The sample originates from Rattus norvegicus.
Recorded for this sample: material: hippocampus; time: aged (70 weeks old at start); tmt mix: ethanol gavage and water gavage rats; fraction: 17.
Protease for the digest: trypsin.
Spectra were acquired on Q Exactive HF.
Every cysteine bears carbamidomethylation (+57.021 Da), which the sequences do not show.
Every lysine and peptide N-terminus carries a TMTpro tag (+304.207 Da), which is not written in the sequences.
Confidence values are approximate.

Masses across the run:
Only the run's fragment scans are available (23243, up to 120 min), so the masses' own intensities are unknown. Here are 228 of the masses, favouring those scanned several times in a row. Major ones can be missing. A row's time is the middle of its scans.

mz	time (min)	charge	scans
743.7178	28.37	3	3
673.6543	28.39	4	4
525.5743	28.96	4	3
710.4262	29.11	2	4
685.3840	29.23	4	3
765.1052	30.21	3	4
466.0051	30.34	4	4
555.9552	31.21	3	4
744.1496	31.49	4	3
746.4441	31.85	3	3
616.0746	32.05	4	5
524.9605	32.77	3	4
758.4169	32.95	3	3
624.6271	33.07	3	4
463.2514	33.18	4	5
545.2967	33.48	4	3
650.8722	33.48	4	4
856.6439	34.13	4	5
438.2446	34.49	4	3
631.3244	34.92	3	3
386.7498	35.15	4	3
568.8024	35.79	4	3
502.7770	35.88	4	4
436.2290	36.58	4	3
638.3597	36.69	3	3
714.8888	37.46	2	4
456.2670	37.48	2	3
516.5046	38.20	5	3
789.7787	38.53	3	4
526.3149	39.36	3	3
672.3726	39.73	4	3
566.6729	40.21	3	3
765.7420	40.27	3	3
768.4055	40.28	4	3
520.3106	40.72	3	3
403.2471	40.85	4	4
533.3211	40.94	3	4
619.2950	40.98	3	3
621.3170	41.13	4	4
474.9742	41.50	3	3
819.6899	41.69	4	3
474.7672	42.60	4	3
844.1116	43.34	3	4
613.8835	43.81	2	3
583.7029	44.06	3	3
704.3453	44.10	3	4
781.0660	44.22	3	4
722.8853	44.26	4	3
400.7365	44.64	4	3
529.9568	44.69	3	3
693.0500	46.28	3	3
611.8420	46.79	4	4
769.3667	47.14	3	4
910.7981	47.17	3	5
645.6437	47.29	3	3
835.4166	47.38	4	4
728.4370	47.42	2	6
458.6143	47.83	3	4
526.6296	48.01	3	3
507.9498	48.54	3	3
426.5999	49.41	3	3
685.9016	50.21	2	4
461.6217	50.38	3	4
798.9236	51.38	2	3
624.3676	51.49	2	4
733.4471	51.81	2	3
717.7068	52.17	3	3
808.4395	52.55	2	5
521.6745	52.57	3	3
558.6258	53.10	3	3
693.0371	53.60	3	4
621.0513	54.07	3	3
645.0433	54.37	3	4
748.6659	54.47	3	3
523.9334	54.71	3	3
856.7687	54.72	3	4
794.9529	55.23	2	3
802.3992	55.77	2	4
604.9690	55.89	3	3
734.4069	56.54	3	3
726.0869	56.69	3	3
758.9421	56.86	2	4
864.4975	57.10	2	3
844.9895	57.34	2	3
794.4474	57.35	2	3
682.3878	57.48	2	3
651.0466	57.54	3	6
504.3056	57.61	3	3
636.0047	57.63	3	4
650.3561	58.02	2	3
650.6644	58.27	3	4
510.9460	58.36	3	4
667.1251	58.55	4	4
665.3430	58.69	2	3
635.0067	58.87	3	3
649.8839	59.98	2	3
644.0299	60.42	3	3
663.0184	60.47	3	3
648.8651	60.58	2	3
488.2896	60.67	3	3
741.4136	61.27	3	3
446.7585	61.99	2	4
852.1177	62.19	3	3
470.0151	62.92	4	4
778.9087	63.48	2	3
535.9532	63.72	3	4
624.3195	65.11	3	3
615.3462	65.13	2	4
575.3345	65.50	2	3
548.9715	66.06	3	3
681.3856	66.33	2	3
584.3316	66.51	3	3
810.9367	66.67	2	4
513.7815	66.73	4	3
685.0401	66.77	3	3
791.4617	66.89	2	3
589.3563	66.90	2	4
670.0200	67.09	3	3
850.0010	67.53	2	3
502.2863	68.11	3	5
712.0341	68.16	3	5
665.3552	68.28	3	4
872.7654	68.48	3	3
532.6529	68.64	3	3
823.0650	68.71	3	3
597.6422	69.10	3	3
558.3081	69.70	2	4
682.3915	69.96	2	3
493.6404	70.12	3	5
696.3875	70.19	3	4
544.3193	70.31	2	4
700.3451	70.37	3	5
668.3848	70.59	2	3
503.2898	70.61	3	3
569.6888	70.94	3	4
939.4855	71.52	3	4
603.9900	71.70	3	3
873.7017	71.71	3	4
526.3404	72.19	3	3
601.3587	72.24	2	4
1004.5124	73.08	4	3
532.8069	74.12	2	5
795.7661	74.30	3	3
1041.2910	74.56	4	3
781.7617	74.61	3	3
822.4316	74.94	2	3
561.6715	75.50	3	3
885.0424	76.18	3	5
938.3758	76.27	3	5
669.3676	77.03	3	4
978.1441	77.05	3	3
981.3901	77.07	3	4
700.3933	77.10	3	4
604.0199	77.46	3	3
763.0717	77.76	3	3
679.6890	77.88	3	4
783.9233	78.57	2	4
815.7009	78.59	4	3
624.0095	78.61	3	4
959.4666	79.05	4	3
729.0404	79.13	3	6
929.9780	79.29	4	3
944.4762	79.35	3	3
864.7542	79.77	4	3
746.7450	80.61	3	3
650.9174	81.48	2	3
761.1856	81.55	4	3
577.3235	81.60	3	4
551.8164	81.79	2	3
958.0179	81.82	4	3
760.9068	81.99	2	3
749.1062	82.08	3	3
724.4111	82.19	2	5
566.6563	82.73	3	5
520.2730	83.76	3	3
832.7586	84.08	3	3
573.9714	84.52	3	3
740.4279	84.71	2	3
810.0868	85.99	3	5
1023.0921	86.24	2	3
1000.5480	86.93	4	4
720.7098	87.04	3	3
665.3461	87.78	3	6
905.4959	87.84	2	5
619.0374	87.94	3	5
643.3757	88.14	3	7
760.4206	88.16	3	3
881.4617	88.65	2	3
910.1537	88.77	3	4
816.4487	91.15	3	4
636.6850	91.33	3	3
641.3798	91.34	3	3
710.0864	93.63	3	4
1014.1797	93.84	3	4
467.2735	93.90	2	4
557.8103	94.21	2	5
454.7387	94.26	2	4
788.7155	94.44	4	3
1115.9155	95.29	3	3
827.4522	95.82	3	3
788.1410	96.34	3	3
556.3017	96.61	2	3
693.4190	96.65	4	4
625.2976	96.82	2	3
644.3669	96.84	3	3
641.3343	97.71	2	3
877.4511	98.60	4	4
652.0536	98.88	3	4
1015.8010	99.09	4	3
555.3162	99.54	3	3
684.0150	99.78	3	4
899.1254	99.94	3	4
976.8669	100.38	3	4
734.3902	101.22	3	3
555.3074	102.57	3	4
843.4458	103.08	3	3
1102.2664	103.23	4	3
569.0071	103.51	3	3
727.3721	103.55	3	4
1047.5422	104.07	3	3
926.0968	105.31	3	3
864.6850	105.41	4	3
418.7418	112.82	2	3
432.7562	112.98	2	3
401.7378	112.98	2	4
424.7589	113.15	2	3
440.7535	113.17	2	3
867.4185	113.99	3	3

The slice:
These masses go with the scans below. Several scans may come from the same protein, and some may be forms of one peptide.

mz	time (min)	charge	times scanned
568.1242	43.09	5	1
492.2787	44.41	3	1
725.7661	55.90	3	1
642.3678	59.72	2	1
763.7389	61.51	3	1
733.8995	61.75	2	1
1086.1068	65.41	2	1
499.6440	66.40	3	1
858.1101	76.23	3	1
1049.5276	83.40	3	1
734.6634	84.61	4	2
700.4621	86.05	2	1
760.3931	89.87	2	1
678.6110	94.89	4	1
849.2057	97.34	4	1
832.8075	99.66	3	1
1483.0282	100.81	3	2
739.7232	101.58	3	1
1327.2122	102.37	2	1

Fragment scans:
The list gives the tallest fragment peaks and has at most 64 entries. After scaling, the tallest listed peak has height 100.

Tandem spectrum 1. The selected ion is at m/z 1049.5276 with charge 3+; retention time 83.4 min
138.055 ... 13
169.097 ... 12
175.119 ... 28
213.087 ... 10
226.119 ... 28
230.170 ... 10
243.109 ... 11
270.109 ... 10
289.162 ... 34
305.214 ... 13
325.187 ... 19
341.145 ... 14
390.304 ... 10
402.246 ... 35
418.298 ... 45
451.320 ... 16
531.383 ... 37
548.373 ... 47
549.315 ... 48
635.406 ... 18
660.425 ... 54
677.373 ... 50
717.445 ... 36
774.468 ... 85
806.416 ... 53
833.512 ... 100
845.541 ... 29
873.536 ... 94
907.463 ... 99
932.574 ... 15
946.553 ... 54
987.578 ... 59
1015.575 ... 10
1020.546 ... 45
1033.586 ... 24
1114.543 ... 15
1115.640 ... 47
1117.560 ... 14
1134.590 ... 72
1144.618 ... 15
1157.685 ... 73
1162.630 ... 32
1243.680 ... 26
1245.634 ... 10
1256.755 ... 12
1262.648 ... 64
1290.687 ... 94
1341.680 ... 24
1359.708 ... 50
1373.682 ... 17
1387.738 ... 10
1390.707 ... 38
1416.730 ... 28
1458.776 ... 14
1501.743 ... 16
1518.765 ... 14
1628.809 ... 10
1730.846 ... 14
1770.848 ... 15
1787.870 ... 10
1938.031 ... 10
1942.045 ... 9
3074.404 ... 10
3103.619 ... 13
Marked peaks: 175.119 y1, 213.087 internal PD, 243.109 internal NQ, 270.109 internal DGP, 289.162 y2, 305.214 tag ion, 341.145 internal PDQ, 390.304 a1, 402.246 y3, 418.298 b1, 531.383 b2, 549.315 y4, 660.425 b3, 677.373 y5, 717.445 b4, 774.468 b5, 806.416 y6, 845.541 a6, 873.536 b6, 907.463 y7, 987.578 b7, 1020.546 y8, 1115.640 b8, 1117.560 y9-NH3, 1134.590 y9, 1262.648 y10, 1359.708 b10, 1373.682 y11-NH3, 1390.707 y11, 1416.730 b11, 1501.743 y12-NH3, 1518.765 y12, 1628.809 b13, 1730.846 y14, 1770.848 y15-NH3, 1787.870 y15
Putative peptide: LLEGGVNQEDGPDQQQNLTEQFLNR (confidence 99%)

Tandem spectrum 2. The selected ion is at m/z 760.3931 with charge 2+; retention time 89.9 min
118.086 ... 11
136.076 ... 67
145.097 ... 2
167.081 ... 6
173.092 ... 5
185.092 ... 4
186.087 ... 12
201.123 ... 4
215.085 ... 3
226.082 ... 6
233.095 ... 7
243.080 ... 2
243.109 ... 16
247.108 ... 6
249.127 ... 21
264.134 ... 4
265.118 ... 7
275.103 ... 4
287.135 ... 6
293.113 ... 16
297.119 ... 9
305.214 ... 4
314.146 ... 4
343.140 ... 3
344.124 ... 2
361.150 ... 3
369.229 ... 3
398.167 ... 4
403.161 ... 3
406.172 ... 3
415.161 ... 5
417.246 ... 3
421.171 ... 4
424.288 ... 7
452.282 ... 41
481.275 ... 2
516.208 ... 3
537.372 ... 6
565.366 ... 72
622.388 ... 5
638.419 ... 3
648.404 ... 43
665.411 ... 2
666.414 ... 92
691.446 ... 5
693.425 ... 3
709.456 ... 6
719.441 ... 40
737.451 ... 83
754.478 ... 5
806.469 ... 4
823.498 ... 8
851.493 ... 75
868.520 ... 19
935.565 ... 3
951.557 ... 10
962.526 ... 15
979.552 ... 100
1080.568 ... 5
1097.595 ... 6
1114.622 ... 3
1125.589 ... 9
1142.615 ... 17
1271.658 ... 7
Marked peaks: 118.086 y1, 136.076 Y immonium, 145.097 internal TA-CO, 173.092 internal TA, 186.087 internal AN, 243.109 internal NQ, 249.127 y2, 265.118 internal YE-CO, 275.103 internal YE-H2O, 287.135 internal TAN, 293.113 internal YE, 305.214 tag ion, 314.146 internal ANQ, 403.161 internal QYE-H2O, 406.172 internal NQY, 421.171 internal QYE, 424.288 a1, 452.282 b1, 537.372 a2, 565.366 b2, 638.419 a3, 648.404 b3-H2O, 666.414 b3, 709.456 a4, 719.441 b4-H2O, 737.451 b4, 823.498 a5, 851.493 b5, 951.557 a6, 962.526 b6-NH3, 979.552 b6, 1114.622 a7, 1125.589 b7-NH3, 1142.615 b7, 1271.658 b8
Putative peptide: FITANQYEMV (confidence 99%)

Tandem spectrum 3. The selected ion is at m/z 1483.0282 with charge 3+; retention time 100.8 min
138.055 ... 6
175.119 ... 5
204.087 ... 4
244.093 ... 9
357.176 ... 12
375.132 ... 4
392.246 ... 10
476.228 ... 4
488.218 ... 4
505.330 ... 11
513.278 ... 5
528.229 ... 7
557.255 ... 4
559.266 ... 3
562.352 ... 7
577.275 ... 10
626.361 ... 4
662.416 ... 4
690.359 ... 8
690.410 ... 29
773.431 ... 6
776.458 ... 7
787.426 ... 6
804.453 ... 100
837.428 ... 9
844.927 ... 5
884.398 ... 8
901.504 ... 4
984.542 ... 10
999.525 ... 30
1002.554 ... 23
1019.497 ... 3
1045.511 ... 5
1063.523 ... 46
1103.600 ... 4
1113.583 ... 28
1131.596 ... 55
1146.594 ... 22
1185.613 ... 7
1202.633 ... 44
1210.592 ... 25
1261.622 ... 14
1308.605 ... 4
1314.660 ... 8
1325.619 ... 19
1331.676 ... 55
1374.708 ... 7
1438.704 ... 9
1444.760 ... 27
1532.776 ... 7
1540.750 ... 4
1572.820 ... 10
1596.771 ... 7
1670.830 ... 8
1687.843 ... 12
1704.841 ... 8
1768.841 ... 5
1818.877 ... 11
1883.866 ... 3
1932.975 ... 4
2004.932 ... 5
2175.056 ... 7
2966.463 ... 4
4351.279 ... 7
Marked peaks: no ion series assigned
Putative peptide: no peptide assigned

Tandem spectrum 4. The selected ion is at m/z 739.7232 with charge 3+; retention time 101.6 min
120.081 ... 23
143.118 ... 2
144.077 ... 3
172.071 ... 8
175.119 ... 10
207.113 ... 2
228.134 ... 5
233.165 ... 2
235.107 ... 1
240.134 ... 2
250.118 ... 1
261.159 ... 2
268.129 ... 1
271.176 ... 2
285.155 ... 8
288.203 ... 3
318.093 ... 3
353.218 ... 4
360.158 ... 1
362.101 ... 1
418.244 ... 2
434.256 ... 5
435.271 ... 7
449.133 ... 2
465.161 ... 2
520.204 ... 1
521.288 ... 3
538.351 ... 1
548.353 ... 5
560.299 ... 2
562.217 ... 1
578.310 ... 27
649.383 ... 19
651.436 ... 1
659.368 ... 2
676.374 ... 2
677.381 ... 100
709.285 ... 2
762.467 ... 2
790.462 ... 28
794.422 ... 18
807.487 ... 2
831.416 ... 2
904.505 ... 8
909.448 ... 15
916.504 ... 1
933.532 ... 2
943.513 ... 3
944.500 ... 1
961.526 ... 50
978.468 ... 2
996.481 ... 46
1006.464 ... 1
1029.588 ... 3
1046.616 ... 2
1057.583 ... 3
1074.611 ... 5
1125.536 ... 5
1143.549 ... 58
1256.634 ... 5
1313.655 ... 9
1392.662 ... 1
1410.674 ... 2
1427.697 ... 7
Marked peaks: 120.081 F immonium, 144.077 internal NG-CO, 172.071 internal NG, 175.119 y1, 207.113 internal FS-CO, 228.134 internal IN, 233.165 internal LF-CO, 235.107 internal FS, 261.159 internal LF, 271.176 y2-NH3, 285.155 internal ING, 288.203 y2, 318.093 internal SDD, 360.158 internal DML, 362.101 internal DDM, 418.244 y3-NH3, 434.256 b1, 435.271 y3, 449.133 internal SDDM, 465.161 internal FSDD, 521.288 b2, 548.353 y4, 560.299 b3-H2O, 578.310 b3, 649.383 a4, 659.368 b4-H2O, 677.381 b4, 762.467 a5, 790.462 b5, 794.422 y6, 904.505 b6, 909.448 y7, 933.532 a7, 943.513 b7-H2O, 944.500 b7-NH3, 961.526 b7, 978.468 y8-H2O, 996.481 y8, 1046.616 a8, 1057.583 b8-NH3, 1074.611 b8, 1125.536 y9-H2O, 1143.549 y9, 1256.634 y10, 1313.655 y11, 1410.674 y12-NH3, 1427.697 y12
Putative peptide: ESGVINGLFSDDMLFLR (confidence 99%)

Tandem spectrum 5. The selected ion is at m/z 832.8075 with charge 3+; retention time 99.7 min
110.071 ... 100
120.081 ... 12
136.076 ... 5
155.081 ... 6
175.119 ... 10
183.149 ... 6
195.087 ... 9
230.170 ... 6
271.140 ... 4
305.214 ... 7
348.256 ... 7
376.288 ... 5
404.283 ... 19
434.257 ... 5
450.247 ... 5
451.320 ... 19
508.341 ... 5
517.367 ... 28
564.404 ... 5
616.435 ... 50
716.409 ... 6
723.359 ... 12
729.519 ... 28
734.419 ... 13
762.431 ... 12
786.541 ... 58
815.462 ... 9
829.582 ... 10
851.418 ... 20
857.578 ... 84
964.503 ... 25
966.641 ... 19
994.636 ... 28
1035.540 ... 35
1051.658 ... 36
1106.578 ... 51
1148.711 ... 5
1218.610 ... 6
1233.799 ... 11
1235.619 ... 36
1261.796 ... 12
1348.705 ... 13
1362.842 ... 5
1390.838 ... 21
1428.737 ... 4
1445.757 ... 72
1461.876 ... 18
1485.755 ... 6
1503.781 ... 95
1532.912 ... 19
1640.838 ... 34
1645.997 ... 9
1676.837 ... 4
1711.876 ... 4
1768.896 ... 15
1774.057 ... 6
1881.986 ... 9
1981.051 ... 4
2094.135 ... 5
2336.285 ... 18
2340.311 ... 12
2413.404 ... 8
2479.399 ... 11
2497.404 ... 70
Marked peaks: 110.071 H immonium, 120.081 F immonium, 155.081 internal GP, 175.119 y1, 195.087 internal HG, 305.214 tag ion, 376.288 a1, 404.283 b1, 450.247 y3, 517.367 b2, 616.435 b3, 723.359 y5, 729.519 b4, 786.541 b5, 829.582 a6, 851.418 y6, 857.578 b6, 964.503 y7, 966.641 a7, 994.636 b7, 1035.540 y8, 1051.658 b8, 1106.578 y9, 1148.711 b9, 1233.799 a10, 1235.619 y10, 1261.796 b10, 1348.705 y11, 1362.842 a11, 1390.838 b11, 1428.737 y12-NH3, 1445.757 y12, 1461.876 b12, 1485.755 y13-NH3, 1532.912 b13, 1645.997 b14, 1774.057 b15
Putative peptide: VLVIGAHGPLEAALQCLFQR (confidence 99%)

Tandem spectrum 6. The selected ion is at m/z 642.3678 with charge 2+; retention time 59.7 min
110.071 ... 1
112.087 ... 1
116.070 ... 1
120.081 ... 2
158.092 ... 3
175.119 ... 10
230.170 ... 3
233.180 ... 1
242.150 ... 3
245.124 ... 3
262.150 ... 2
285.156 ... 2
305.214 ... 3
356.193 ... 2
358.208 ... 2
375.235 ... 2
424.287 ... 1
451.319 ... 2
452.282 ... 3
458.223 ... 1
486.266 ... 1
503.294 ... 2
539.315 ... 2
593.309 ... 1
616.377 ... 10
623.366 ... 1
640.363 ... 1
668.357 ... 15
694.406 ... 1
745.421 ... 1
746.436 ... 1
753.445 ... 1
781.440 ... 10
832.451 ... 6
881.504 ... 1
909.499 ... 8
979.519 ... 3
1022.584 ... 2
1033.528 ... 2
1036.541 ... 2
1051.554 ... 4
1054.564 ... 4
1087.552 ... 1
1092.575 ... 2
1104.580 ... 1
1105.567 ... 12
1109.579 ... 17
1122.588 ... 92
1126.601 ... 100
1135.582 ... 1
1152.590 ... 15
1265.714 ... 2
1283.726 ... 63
Marked peaks: 112.087 R-NH3 immonium, 120.081 F immonium, 158.092 y1-NH3, 175.119 y1, 245.124 y2-NH3, 262.150 y2, 305.214 tag ion, 358.208 y3-NH3, 375.235 y3, 424.287 a1, 452.282 b1, 458.223 internal SEIQ, 486.266 y4-NH3, 503.294 y4, 539.315 b2, 616.377 y5, 640.363 a3, 668.357 b3, 745.421 y6, 753.445 a4, 781.440 b4, 832.451 y7, 881.504 a5, 909.499 b5, 1022.584 b6, 1283.726 precursor
Putative peptide: FSEIQLSR (confidence 99%)

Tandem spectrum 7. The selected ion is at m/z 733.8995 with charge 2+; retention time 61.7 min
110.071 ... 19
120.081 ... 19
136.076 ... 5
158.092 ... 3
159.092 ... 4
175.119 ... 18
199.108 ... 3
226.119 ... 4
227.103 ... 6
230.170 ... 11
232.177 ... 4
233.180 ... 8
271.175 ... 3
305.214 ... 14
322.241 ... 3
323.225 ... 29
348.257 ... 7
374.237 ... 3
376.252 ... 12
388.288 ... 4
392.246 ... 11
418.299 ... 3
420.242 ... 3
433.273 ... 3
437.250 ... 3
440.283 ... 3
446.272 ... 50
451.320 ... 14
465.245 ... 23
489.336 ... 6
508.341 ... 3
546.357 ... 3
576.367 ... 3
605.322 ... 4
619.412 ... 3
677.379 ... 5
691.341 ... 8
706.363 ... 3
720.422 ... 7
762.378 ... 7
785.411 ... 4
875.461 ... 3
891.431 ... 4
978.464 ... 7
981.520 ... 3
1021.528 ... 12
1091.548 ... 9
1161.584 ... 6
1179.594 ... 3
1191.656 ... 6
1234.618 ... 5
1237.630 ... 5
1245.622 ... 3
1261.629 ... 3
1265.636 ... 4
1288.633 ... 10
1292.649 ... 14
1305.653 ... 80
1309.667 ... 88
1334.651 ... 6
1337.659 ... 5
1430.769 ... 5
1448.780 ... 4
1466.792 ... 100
Marked peaks: 158.092 y1-NH3, 159.092 W immonium, 175.119 y1, 271.175 y2-NH3, 305.214 tag ion, 348.257 a1, 376.252 b1, 446.272 y4, 489.336 b2, 576.367 b3, 720.422 b5, 891.431 y8, 978.464 y9, 1021.528 b7, 1091.548 y10, 1161.584 b9-H2O, 1179.594 b9, 1466.792 precursor
Putative peptide: ALSGSWDGTLR (confidence 99%)

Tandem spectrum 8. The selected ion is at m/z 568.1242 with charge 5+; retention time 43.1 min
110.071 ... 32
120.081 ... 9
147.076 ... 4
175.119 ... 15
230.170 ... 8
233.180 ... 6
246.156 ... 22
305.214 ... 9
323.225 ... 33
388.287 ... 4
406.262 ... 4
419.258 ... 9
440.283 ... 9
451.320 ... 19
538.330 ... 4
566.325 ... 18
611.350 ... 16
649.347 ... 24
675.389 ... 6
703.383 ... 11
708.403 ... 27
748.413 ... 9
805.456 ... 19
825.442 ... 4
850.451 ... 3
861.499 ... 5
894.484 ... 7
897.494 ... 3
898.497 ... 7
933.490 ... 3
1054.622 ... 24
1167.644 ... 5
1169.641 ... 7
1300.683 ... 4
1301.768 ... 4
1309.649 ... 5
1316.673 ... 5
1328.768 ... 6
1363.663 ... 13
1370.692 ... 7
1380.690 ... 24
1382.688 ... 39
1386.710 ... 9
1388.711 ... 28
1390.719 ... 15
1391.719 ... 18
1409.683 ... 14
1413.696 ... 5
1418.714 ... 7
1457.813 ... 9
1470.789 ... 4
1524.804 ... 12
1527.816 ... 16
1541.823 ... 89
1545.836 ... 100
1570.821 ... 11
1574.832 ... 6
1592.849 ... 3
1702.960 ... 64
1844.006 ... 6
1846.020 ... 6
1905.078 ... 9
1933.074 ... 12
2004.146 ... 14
Marked peaks: no ion series assigned
Putative peptide: unknown

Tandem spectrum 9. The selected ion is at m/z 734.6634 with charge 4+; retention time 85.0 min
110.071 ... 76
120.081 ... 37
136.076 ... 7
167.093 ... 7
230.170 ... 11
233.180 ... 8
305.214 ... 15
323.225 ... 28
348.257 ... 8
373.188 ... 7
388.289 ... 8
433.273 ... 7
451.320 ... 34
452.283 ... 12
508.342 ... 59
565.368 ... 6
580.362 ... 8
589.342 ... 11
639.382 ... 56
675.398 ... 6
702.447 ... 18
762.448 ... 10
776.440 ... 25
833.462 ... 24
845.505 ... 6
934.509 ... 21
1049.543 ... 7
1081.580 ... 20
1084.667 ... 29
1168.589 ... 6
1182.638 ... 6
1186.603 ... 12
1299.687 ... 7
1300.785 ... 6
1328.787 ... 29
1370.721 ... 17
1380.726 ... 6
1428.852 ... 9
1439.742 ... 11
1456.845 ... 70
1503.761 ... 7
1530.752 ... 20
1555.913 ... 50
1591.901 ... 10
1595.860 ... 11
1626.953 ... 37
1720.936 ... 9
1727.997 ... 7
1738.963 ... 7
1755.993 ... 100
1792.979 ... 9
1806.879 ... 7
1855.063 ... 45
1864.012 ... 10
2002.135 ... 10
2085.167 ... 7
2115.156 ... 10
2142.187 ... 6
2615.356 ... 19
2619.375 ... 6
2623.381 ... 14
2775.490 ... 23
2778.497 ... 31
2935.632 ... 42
Marked peaks: 120.081 F immonium, 136.076 Y immonium, 305.214 tag ion, 451.320 y1, 565.368 b2, 1428.852 a10, 1456.845 b10, 1727.997 a13, 1738.963 b13-NH3, 1755.993 b13, 2142.187 b17-H2O, 2935.632 precursor
Putative peptide: LFGFLLQYIGDLATDSTPDLK (confidence 45%)

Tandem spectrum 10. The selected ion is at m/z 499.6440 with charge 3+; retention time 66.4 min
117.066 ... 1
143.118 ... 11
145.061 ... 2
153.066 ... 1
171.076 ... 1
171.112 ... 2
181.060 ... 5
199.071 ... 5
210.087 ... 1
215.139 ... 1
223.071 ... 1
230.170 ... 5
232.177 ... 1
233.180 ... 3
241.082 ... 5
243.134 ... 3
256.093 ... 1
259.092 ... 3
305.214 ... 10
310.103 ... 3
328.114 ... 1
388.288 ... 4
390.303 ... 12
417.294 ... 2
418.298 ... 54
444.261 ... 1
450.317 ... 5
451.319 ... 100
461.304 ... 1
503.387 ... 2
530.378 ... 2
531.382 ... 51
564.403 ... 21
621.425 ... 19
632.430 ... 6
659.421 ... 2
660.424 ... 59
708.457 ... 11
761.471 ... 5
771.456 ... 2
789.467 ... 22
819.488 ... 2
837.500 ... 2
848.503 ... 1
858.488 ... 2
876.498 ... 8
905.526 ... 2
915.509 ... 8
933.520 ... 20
Marked peaks: 117.066 internal SG-CO, 143.118 internal GL-CO, 145.061 internal SG, 171.112 internal GL, 215.139 internal LE-CO, 241.082 internal EE-H2O, 243.134 internal LE, 259.092 internal EE, 305.214 tag ion, 390.303 a1, 418.298 b1, 451.319 y1, 503.387 a2, 531.382 b2, 564.403 y2, 621.425 y3, 632.430 a3, 660.424 b3, 708.457 y4, 761.471 a4, 771.456 b4-H2O, 789.467 b4, 819.488 y5-H2O, 837.500 y5, 848.503 a5, 858.488 b5-H2O, 876.498 b5, 905.526 a6, 915.509 b6-H2O, 933.520 b6
Putative peptide: ILEESGLK (confidence 99%)

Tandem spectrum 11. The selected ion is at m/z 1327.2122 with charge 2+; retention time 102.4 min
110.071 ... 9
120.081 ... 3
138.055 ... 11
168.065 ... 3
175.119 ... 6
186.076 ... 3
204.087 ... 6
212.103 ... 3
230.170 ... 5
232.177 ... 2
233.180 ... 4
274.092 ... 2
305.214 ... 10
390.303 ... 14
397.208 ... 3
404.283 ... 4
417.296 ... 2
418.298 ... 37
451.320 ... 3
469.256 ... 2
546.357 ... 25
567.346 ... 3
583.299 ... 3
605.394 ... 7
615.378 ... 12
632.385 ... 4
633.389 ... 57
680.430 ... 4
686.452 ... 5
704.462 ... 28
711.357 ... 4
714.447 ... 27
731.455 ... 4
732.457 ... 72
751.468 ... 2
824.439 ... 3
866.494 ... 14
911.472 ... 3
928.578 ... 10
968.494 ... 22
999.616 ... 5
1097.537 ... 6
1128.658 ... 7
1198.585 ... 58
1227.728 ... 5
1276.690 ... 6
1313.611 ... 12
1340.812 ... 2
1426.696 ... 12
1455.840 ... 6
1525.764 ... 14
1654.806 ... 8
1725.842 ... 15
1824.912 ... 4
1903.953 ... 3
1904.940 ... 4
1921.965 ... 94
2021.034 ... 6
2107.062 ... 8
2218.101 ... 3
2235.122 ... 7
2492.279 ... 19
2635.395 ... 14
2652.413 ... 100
Marked peaks: 120.081 F immonium, 175.119 y1, 305.214 tag ion, 390.303 a1, 397.208 internal PVAE, 418.298 b1, 469.256 y3, 546.357 b2, 583.299 y4, 605.394 a3, 615.378 b3-H2O, 633.389 b3, 704.462 a4, 711.357 y5, 714.447 b4-H2O, 732.457 b4, 824.439 y6, 911.472 y7, 928.578 b6, 968.494 y8, 999.616 b7, 1097.537 y9, 1128.658 b8, 1198.585 y10, 1227.728 b9, 1313.611 y11, 1340.812 b10, 1426.696 y12, 1455.840 b11, 1525.764 y13, 1654.806 y14, 1725.842 y15, 1824.912 y16, 1903.953 y17-H2O, 1904.940 y17-NH3, 1921.965 y17, 2021.034 y18, 2218.101 y20-H2O
Putative peptide: IQSVPVAEVLDTEGSIQNFFR (confidence 99%)

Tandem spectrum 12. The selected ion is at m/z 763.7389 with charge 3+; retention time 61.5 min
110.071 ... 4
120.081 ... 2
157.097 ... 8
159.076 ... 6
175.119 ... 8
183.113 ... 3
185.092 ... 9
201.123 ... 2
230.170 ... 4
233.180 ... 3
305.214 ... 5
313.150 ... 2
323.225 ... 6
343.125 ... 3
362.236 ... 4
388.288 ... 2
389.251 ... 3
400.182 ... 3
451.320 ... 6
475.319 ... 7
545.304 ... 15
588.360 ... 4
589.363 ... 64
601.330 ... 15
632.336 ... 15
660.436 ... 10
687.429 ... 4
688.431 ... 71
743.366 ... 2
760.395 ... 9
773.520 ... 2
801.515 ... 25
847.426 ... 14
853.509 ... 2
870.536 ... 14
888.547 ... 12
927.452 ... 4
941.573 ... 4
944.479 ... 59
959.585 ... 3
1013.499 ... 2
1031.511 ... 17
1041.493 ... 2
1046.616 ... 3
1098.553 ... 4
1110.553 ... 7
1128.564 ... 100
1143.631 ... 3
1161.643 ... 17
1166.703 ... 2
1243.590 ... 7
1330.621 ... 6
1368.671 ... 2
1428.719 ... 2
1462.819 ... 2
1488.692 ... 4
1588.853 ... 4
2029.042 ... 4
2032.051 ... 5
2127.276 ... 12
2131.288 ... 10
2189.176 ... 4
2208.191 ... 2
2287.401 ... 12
Marked peaks: 157.097 internal PS-CO, 159.076 internal SA, 175.119 y1, 183.113 internal LS-H2O, 185.092 internal PS, 201.123 internal LS, 305.214 tag ion, 313.150 internal PSQ, 362.236 b1, 400.182 internal SPSQ, 475.319 b2, 545.304 y5, 589.363 b3, 632.336 y6, 660.436 a4, 688.431 b4, 743.366 y7-NH3, 760.395 y7, 773.520 a5, 801.515 b5, 847.426 y8, 870.536 b6-H2O, 888.547 b6, 927.452 y9-NH3, 941.573 b7-H2O, 944.479 y9, 959.585 b7, 1013.499 y10-H2O, 1031.511 y10, 1046.616 b8, 1110.553 y11-H2O, 1128.564 y11, 1143.631 b9-H2O, 1161.643 b9, 1243.590 y12, 1330.621 y13, 1488.692 y15
Putative peptide: GLNVLSASDPSPSQSPSSVR (confidence 99%)

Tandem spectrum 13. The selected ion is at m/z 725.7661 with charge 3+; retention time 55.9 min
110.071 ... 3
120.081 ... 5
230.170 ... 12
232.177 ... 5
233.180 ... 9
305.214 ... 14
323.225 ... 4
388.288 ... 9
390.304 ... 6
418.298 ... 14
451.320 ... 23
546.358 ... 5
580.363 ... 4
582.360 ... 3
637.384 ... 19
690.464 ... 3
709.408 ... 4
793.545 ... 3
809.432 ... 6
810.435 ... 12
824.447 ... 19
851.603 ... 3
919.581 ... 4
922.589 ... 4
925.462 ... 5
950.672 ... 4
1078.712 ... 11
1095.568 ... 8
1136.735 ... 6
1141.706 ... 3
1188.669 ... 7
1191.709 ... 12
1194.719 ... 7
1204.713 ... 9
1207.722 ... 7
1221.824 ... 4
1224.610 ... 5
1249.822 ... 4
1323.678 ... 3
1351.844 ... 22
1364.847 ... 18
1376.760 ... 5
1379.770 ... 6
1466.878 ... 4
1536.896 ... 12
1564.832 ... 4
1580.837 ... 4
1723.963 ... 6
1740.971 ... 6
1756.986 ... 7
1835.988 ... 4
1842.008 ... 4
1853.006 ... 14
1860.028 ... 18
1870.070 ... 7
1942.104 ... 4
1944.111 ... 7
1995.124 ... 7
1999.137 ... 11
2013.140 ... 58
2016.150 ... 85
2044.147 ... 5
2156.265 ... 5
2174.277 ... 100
Marked peaks: 305.214 tag ion, 390.304 a1, 418.298 b1, 451.320 y1, 546.358 b2, 580.363 y2, 824.447 b4, 1141.706 y4, 1351.844 y6, 1466.878 b7, 1740.971 y9-NH3
Putative peptide: IQYDPIKEEK (confidence 99%)

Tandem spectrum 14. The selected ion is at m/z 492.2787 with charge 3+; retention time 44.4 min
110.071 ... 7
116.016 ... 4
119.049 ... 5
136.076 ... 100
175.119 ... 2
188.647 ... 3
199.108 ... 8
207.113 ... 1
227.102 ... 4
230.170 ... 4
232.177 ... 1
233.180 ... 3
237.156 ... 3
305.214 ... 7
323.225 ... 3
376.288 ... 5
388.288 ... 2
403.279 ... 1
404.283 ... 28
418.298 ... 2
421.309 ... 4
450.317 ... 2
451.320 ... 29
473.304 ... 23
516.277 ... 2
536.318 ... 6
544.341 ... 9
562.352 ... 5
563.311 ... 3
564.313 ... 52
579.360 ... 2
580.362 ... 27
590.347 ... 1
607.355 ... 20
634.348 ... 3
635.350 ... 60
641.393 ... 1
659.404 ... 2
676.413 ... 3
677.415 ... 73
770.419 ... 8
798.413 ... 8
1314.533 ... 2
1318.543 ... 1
Marked peaks: 136.076 Y immonium, 199.108 internal PE-CO, 227.102 internal PE, 305.214 tag ion, 376.288 a1, 404.283 b1, 451.320 y1, 536.318 a2, 562.352 y2-H2O, 564.313 b2, 580.362 y2, 607.355 a3, 635.350 b3, 659.404 y3-H2O, 677.415 y3, 770.419 a4, 798.413 b4
Putative peptide: VCAYPEK (confidence 99%)

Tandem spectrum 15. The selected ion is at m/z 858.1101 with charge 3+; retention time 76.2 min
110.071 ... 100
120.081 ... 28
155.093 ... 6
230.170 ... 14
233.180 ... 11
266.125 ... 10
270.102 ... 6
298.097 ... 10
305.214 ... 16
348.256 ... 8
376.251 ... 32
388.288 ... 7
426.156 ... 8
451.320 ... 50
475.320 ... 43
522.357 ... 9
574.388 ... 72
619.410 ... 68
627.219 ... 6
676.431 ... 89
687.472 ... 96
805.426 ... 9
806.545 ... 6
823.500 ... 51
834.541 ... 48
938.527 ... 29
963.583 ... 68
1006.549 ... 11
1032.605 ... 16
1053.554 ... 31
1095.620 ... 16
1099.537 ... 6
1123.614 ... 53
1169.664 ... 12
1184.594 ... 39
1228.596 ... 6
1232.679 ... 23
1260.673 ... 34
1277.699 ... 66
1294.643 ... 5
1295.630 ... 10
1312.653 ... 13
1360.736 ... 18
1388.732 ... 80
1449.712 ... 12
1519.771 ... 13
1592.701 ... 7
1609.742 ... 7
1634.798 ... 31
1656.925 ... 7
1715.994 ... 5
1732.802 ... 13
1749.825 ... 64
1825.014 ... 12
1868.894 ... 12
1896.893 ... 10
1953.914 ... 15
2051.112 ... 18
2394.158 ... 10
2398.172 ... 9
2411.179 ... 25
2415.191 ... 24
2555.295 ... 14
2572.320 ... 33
Marked peaks: 110.071 H immonium, 120.081 F immonium, 266.125 internal HQ, 270.102 internal CH-CO, 298.097 internal CH, 305.214 tag ion, 348.256 a1, 376.251 b1, 426.156 internal CHQ, 451.320 y1, 475.320 b2, 522.357 y2, 574.388 b3, 619.410 y3, 676.431 y4, 687.472 b4, 806.545 a5, 823.500 y5, 834.541 b5, 938.527 y6, 963.583 b6, 1053.554 y7, 1095.620 a7, 1123.614 b7, 1184.594 y8, 1232.679 a8, 1260.673 b8, 1294.643 y9-H2O, 1295.630 y9-NH3, 1312.653 y9, 1360.736 a9, 1388.732 b9, 1449.712 y10, 1519.771 b10, 1592.701 y11-NH3, 1609.742 y11, 1634.798 b11, 1732.802 b12-NH3, 1749.825 b12, 1868.894 a13, 1896.893 b13, 1953.914 b14, 2572.320 precursor
Putative peptide: AVVLFECHQMDDFGPAK (confidence 99%)

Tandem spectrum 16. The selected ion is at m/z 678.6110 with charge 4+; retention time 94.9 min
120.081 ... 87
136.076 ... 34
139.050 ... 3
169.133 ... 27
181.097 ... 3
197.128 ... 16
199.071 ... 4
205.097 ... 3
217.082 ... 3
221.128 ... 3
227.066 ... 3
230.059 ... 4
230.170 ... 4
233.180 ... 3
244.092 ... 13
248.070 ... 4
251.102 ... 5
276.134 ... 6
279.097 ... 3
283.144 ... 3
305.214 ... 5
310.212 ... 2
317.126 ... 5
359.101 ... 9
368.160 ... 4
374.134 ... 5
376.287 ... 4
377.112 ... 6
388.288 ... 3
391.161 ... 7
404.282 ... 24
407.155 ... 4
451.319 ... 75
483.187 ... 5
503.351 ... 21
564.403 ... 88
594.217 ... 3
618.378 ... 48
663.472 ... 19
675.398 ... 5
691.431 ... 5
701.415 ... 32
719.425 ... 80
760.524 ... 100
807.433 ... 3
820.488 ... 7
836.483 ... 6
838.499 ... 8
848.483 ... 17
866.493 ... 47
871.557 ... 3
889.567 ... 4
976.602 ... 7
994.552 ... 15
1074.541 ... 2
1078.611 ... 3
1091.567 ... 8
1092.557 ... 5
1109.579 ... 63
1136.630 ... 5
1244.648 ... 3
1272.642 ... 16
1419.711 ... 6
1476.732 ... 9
Marked peaks: 120.081 F immonium, 136.076 Y immonium, 169.133 internal PV-CO, 197.128 internal PV, 199.071 internal DT-H2O, 205.097 internal FG, 217.082 internal DT, 230.059 internal CS-H2O, 244.092 internal QD, 248.070 internal CS, 251.102 internal DY-CO, 276.134 internal FQ, 279.097 internal DY, 305.214 tag ion, 310.212 internal PVI, 317.126 internal GVC, 359.101 internal CSE-H2O, 368.160 internal YFG, 376.287 a1, 377.112 internal CSE, 391.161 internal FQD, 404.282 b1, 407.155 internal QDY, 451.319 y1, 483.187 internal DYFG, 503.351 b2, 564.403 y2, 618.378 b3, 663.472 y3, 691.431 a4, 701.415 b4-H2O, 719.425 b4, 760.524 y4, 838.499 a5, 848.483 b5-H2O, 866.493 b5, 871.557 y5-H2O, 889.567 y5, 976.602 y6, 994.552 b6, 1091.567 b7-H2O, 1092.557 b7-NH3, 1109.579 b7, 1136.630 y7, 1244.648 a8, 1272.642 b8, 1419.711 b9, 1476.732 b10
Putative peptide: VVDTFQDYFGVCSEPVIK (confidence 99%)

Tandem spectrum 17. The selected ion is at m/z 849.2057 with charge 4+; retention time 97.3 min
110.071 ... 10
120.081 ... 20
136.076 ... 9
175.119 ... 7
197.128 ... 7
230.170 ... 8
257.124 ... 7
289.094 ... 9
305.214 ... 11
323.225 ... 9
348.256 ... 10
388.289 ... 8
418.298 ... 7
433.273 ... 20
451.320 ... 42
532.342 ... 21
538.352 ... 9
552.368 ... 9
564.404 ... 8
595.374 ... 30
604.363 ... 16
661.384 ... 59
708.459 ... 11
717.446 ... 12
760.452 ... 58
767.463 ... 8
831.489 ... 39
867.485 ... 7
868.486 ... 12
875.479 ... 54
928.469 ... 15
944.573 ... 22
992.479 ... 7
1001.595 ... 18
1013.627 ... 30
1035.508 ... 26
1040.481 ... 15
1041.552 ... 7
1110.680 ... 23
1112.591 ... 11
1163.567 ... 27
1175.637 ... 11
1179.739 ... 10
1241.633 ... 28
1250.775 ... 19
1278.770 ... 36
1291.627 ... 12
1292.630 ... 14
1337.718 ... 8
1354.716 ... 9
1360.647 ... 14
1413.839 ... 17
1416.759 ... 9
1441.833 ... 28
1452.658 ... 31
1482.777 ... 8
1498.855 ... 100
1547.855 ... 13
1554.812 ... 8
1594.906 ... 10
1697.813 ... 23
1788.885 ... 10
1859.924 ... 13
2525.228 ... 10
Marked peaks: 305.214 tag ion, 418.298 b1, 451.320 y1, 538.352 y2, 595.374 y3, 604.363 b3, 708.459 y4, 717.446 b4, 831.489 b5, 868.486 y5, 944.573 b6, 1001.595 b7, 1547.855 y11
Putative peptide: LGELNIGMDSLGNEVPVLNQQCLGSK (confidence 90%)

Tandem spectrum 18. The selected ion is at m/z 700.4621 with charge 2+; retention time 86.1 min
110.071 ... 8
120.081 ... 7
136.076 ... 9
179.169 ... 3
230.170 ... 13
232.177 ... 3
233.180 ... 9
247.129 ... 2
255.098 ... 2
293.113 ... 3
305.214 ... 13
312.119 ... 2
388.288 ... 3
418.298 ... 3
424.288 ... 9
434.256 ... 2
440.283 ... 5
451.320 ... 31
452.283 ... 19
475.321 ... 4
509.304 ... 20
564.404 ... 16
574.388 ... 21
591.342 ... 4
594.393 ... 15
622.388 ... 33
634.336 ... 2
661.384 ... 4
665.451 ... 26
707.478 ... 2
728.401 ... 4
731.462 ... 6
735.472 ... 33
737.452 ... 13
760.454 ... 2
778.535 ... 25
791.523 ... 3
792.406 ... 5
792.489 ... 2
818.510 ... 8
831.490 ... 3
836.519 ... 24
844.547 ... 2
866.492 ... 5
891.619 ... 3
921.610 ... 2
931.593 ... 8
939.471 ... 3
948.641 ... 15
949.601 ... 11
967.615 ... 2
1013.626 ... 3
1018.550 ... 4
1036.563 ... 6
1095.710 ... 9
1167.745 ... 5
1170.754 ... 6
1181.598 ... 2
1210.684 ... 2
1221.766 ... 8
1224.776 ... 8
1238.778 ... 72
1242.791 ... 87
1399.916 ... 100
Marked peaks: 120.081 F immonium, 305.214 tag ion, 424.288 a1, 451.320 y1, 452.283 b1, 509.304 b2, 564.404 y2, 594.393 a3, 622.388 b3, 665.451 y3, 707.478 a4, 735.472 b4, 778.535 y4, 818.510 b5-H2O, 836.519 b5, 891.619 y5, 921.610 a6, 931.593 b6-H2O, 948.641 y6, 949.601 b6, 1399.916 precursor
Putative peptide: FGLITIK (confidence 70%); or FGILTLK (confidence 25%)
The sequence fits with Ile and with Leu.

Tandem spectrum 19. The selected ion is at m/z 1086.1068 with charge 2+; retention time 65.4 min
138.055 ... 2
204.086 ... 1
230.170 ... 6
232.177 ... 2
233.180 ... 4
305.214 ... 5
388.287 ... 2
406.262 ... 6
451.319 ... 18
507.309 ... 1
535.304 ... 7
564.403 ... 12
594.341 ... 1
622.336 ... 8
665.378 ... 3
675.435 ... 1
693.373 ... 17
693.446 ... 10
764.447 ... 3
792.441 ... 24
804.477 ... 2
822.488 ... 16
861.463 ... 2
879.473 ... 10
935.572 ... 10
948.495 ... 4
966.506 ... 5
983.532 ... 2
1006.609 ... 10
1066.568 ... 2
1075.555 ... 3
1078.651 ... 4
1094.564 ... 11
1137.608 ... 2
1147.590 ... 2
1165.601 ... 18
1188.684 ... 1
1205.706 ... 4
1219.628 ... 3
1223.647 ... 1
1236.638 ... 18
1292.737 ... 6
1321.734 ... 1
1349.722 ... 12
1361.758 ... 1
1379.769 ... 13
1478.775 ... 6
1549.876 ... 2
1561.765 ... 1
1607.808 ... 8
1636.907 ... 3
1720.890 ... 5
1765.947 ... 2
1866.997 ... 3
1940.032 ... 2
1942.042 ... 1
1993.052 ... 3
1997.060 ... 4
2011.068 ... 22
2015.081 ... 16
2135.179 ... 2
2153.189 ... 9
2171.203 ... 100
Marked peaks: 305.214 tag ion, 406.262 b1, 451.319 y1, 507.309 a2, 535.304 b2, 564.403 y2, 594.341 a3, 622.336 b3, 665.378 a4, 675.435 y3-H2O, 693.373 b4, 693.446 y3, 764.447 a5, 792.441 b5, 804.477 y4-H2O, 822.488 y4, 861.463 b6-H2O, 879.473 b6, 935.572 y5, 948.495 b7-H2O, 966.506 b7, 1006.609 y6, 1066.568 a8, 1094.564 b8, 1137.608 a9, 1147.590 b9-H2O, 1165.601 b9, 1188.684 y8-NH3, 1205.706 y8, 1236.638 b10, 1292.737 y9, 1321.734 a11, 1349.722 b11, 1361.758 y10-H2O, 1379.769 y10, 1478.775 b12, 1549.876 y12, 1607.808 b13, 1636.907 y13, 1720.890 b14, 1765.947 y14, 2171.203 precursor
Putative peptide: TESAVSSQAAIEELK (confidence 99%)

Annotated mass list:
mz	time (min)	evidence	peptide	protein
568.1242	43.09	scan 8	unknown	-
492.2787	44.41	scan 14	VCAYPEK	Wdr47
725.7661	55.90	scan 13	IQYDPIKEEK	Vps13a
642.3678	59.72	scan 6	FSEIQLSR	Mthfd1l
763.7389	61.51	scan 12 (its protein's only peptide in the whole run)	GLNVLSASDPSPSQSPSSVR	Plekha5 (rests on one peptide)
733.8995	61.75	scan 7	ALSGSWDGTLR	Rack1
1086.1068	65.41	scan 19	TESAVSSQAAIEELK	Sh3kbp1
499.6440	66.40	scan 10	ILEESGLK	Blvrb
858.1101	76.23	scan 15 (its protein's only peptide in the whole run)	AVVLFECHQMDDFGPAK	SBF1/SBF2 domain-containing protein (A6IZL7) (rests on one peptide)
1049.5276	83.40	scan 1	LLEGGVNQEDGPDQQQNLTEQFLNR	Wdr47
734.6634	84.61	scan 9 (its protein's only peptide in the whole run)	LFGFLLQYIGDLATDSTPDLK (only a guess)	Nop14, if the peptide is right (rests on one peptide)
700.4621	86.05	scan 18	FGLITIK (I or L uncertain)	Vps13a
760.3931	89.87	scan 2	FITANQYEMV	Tspan7
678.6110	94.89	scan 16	VVDTFQDYFGVCSEPVIK	Ap3m2
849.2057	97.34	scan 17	LGELNIGMDSLGNEVPVLNQQCLGSK	Wdr47
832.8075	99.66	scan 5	VLVIGAHGPLEAALQCLFQR	Mthfd1l
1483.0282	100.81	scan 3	unknown	-
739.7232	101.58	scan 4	ESGVINGLFSDDMLFLR	Wdr47
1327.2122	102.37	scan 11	IQSVPVAEVLDTEGSIQNFFR	Pik3c3

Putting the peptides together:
- Scans 1, 4, 14 and 17: 4 peptides of WD repeat domain 47 (Wdr47, G3V9M3). These scans cover residues 37-53, 463-487, 492-517 and 641-647 of its 928 residues.
- Scans 5 and 6: 2 peptides of Monofunctional C1-tetrahydrofolate synthase, mitochondrial (Mthfd1l, B2GUZ3). These scans cover residues 222-241 and 531-538 of its 977 residues.
- Scans 13 and 18: 2 peptides of Vacuolar protein sorting 13 homolog A (Vps13a, A0A8I5ZVN0). These scans cover residues 96-105 and 1230-1236 of its 3456 residues.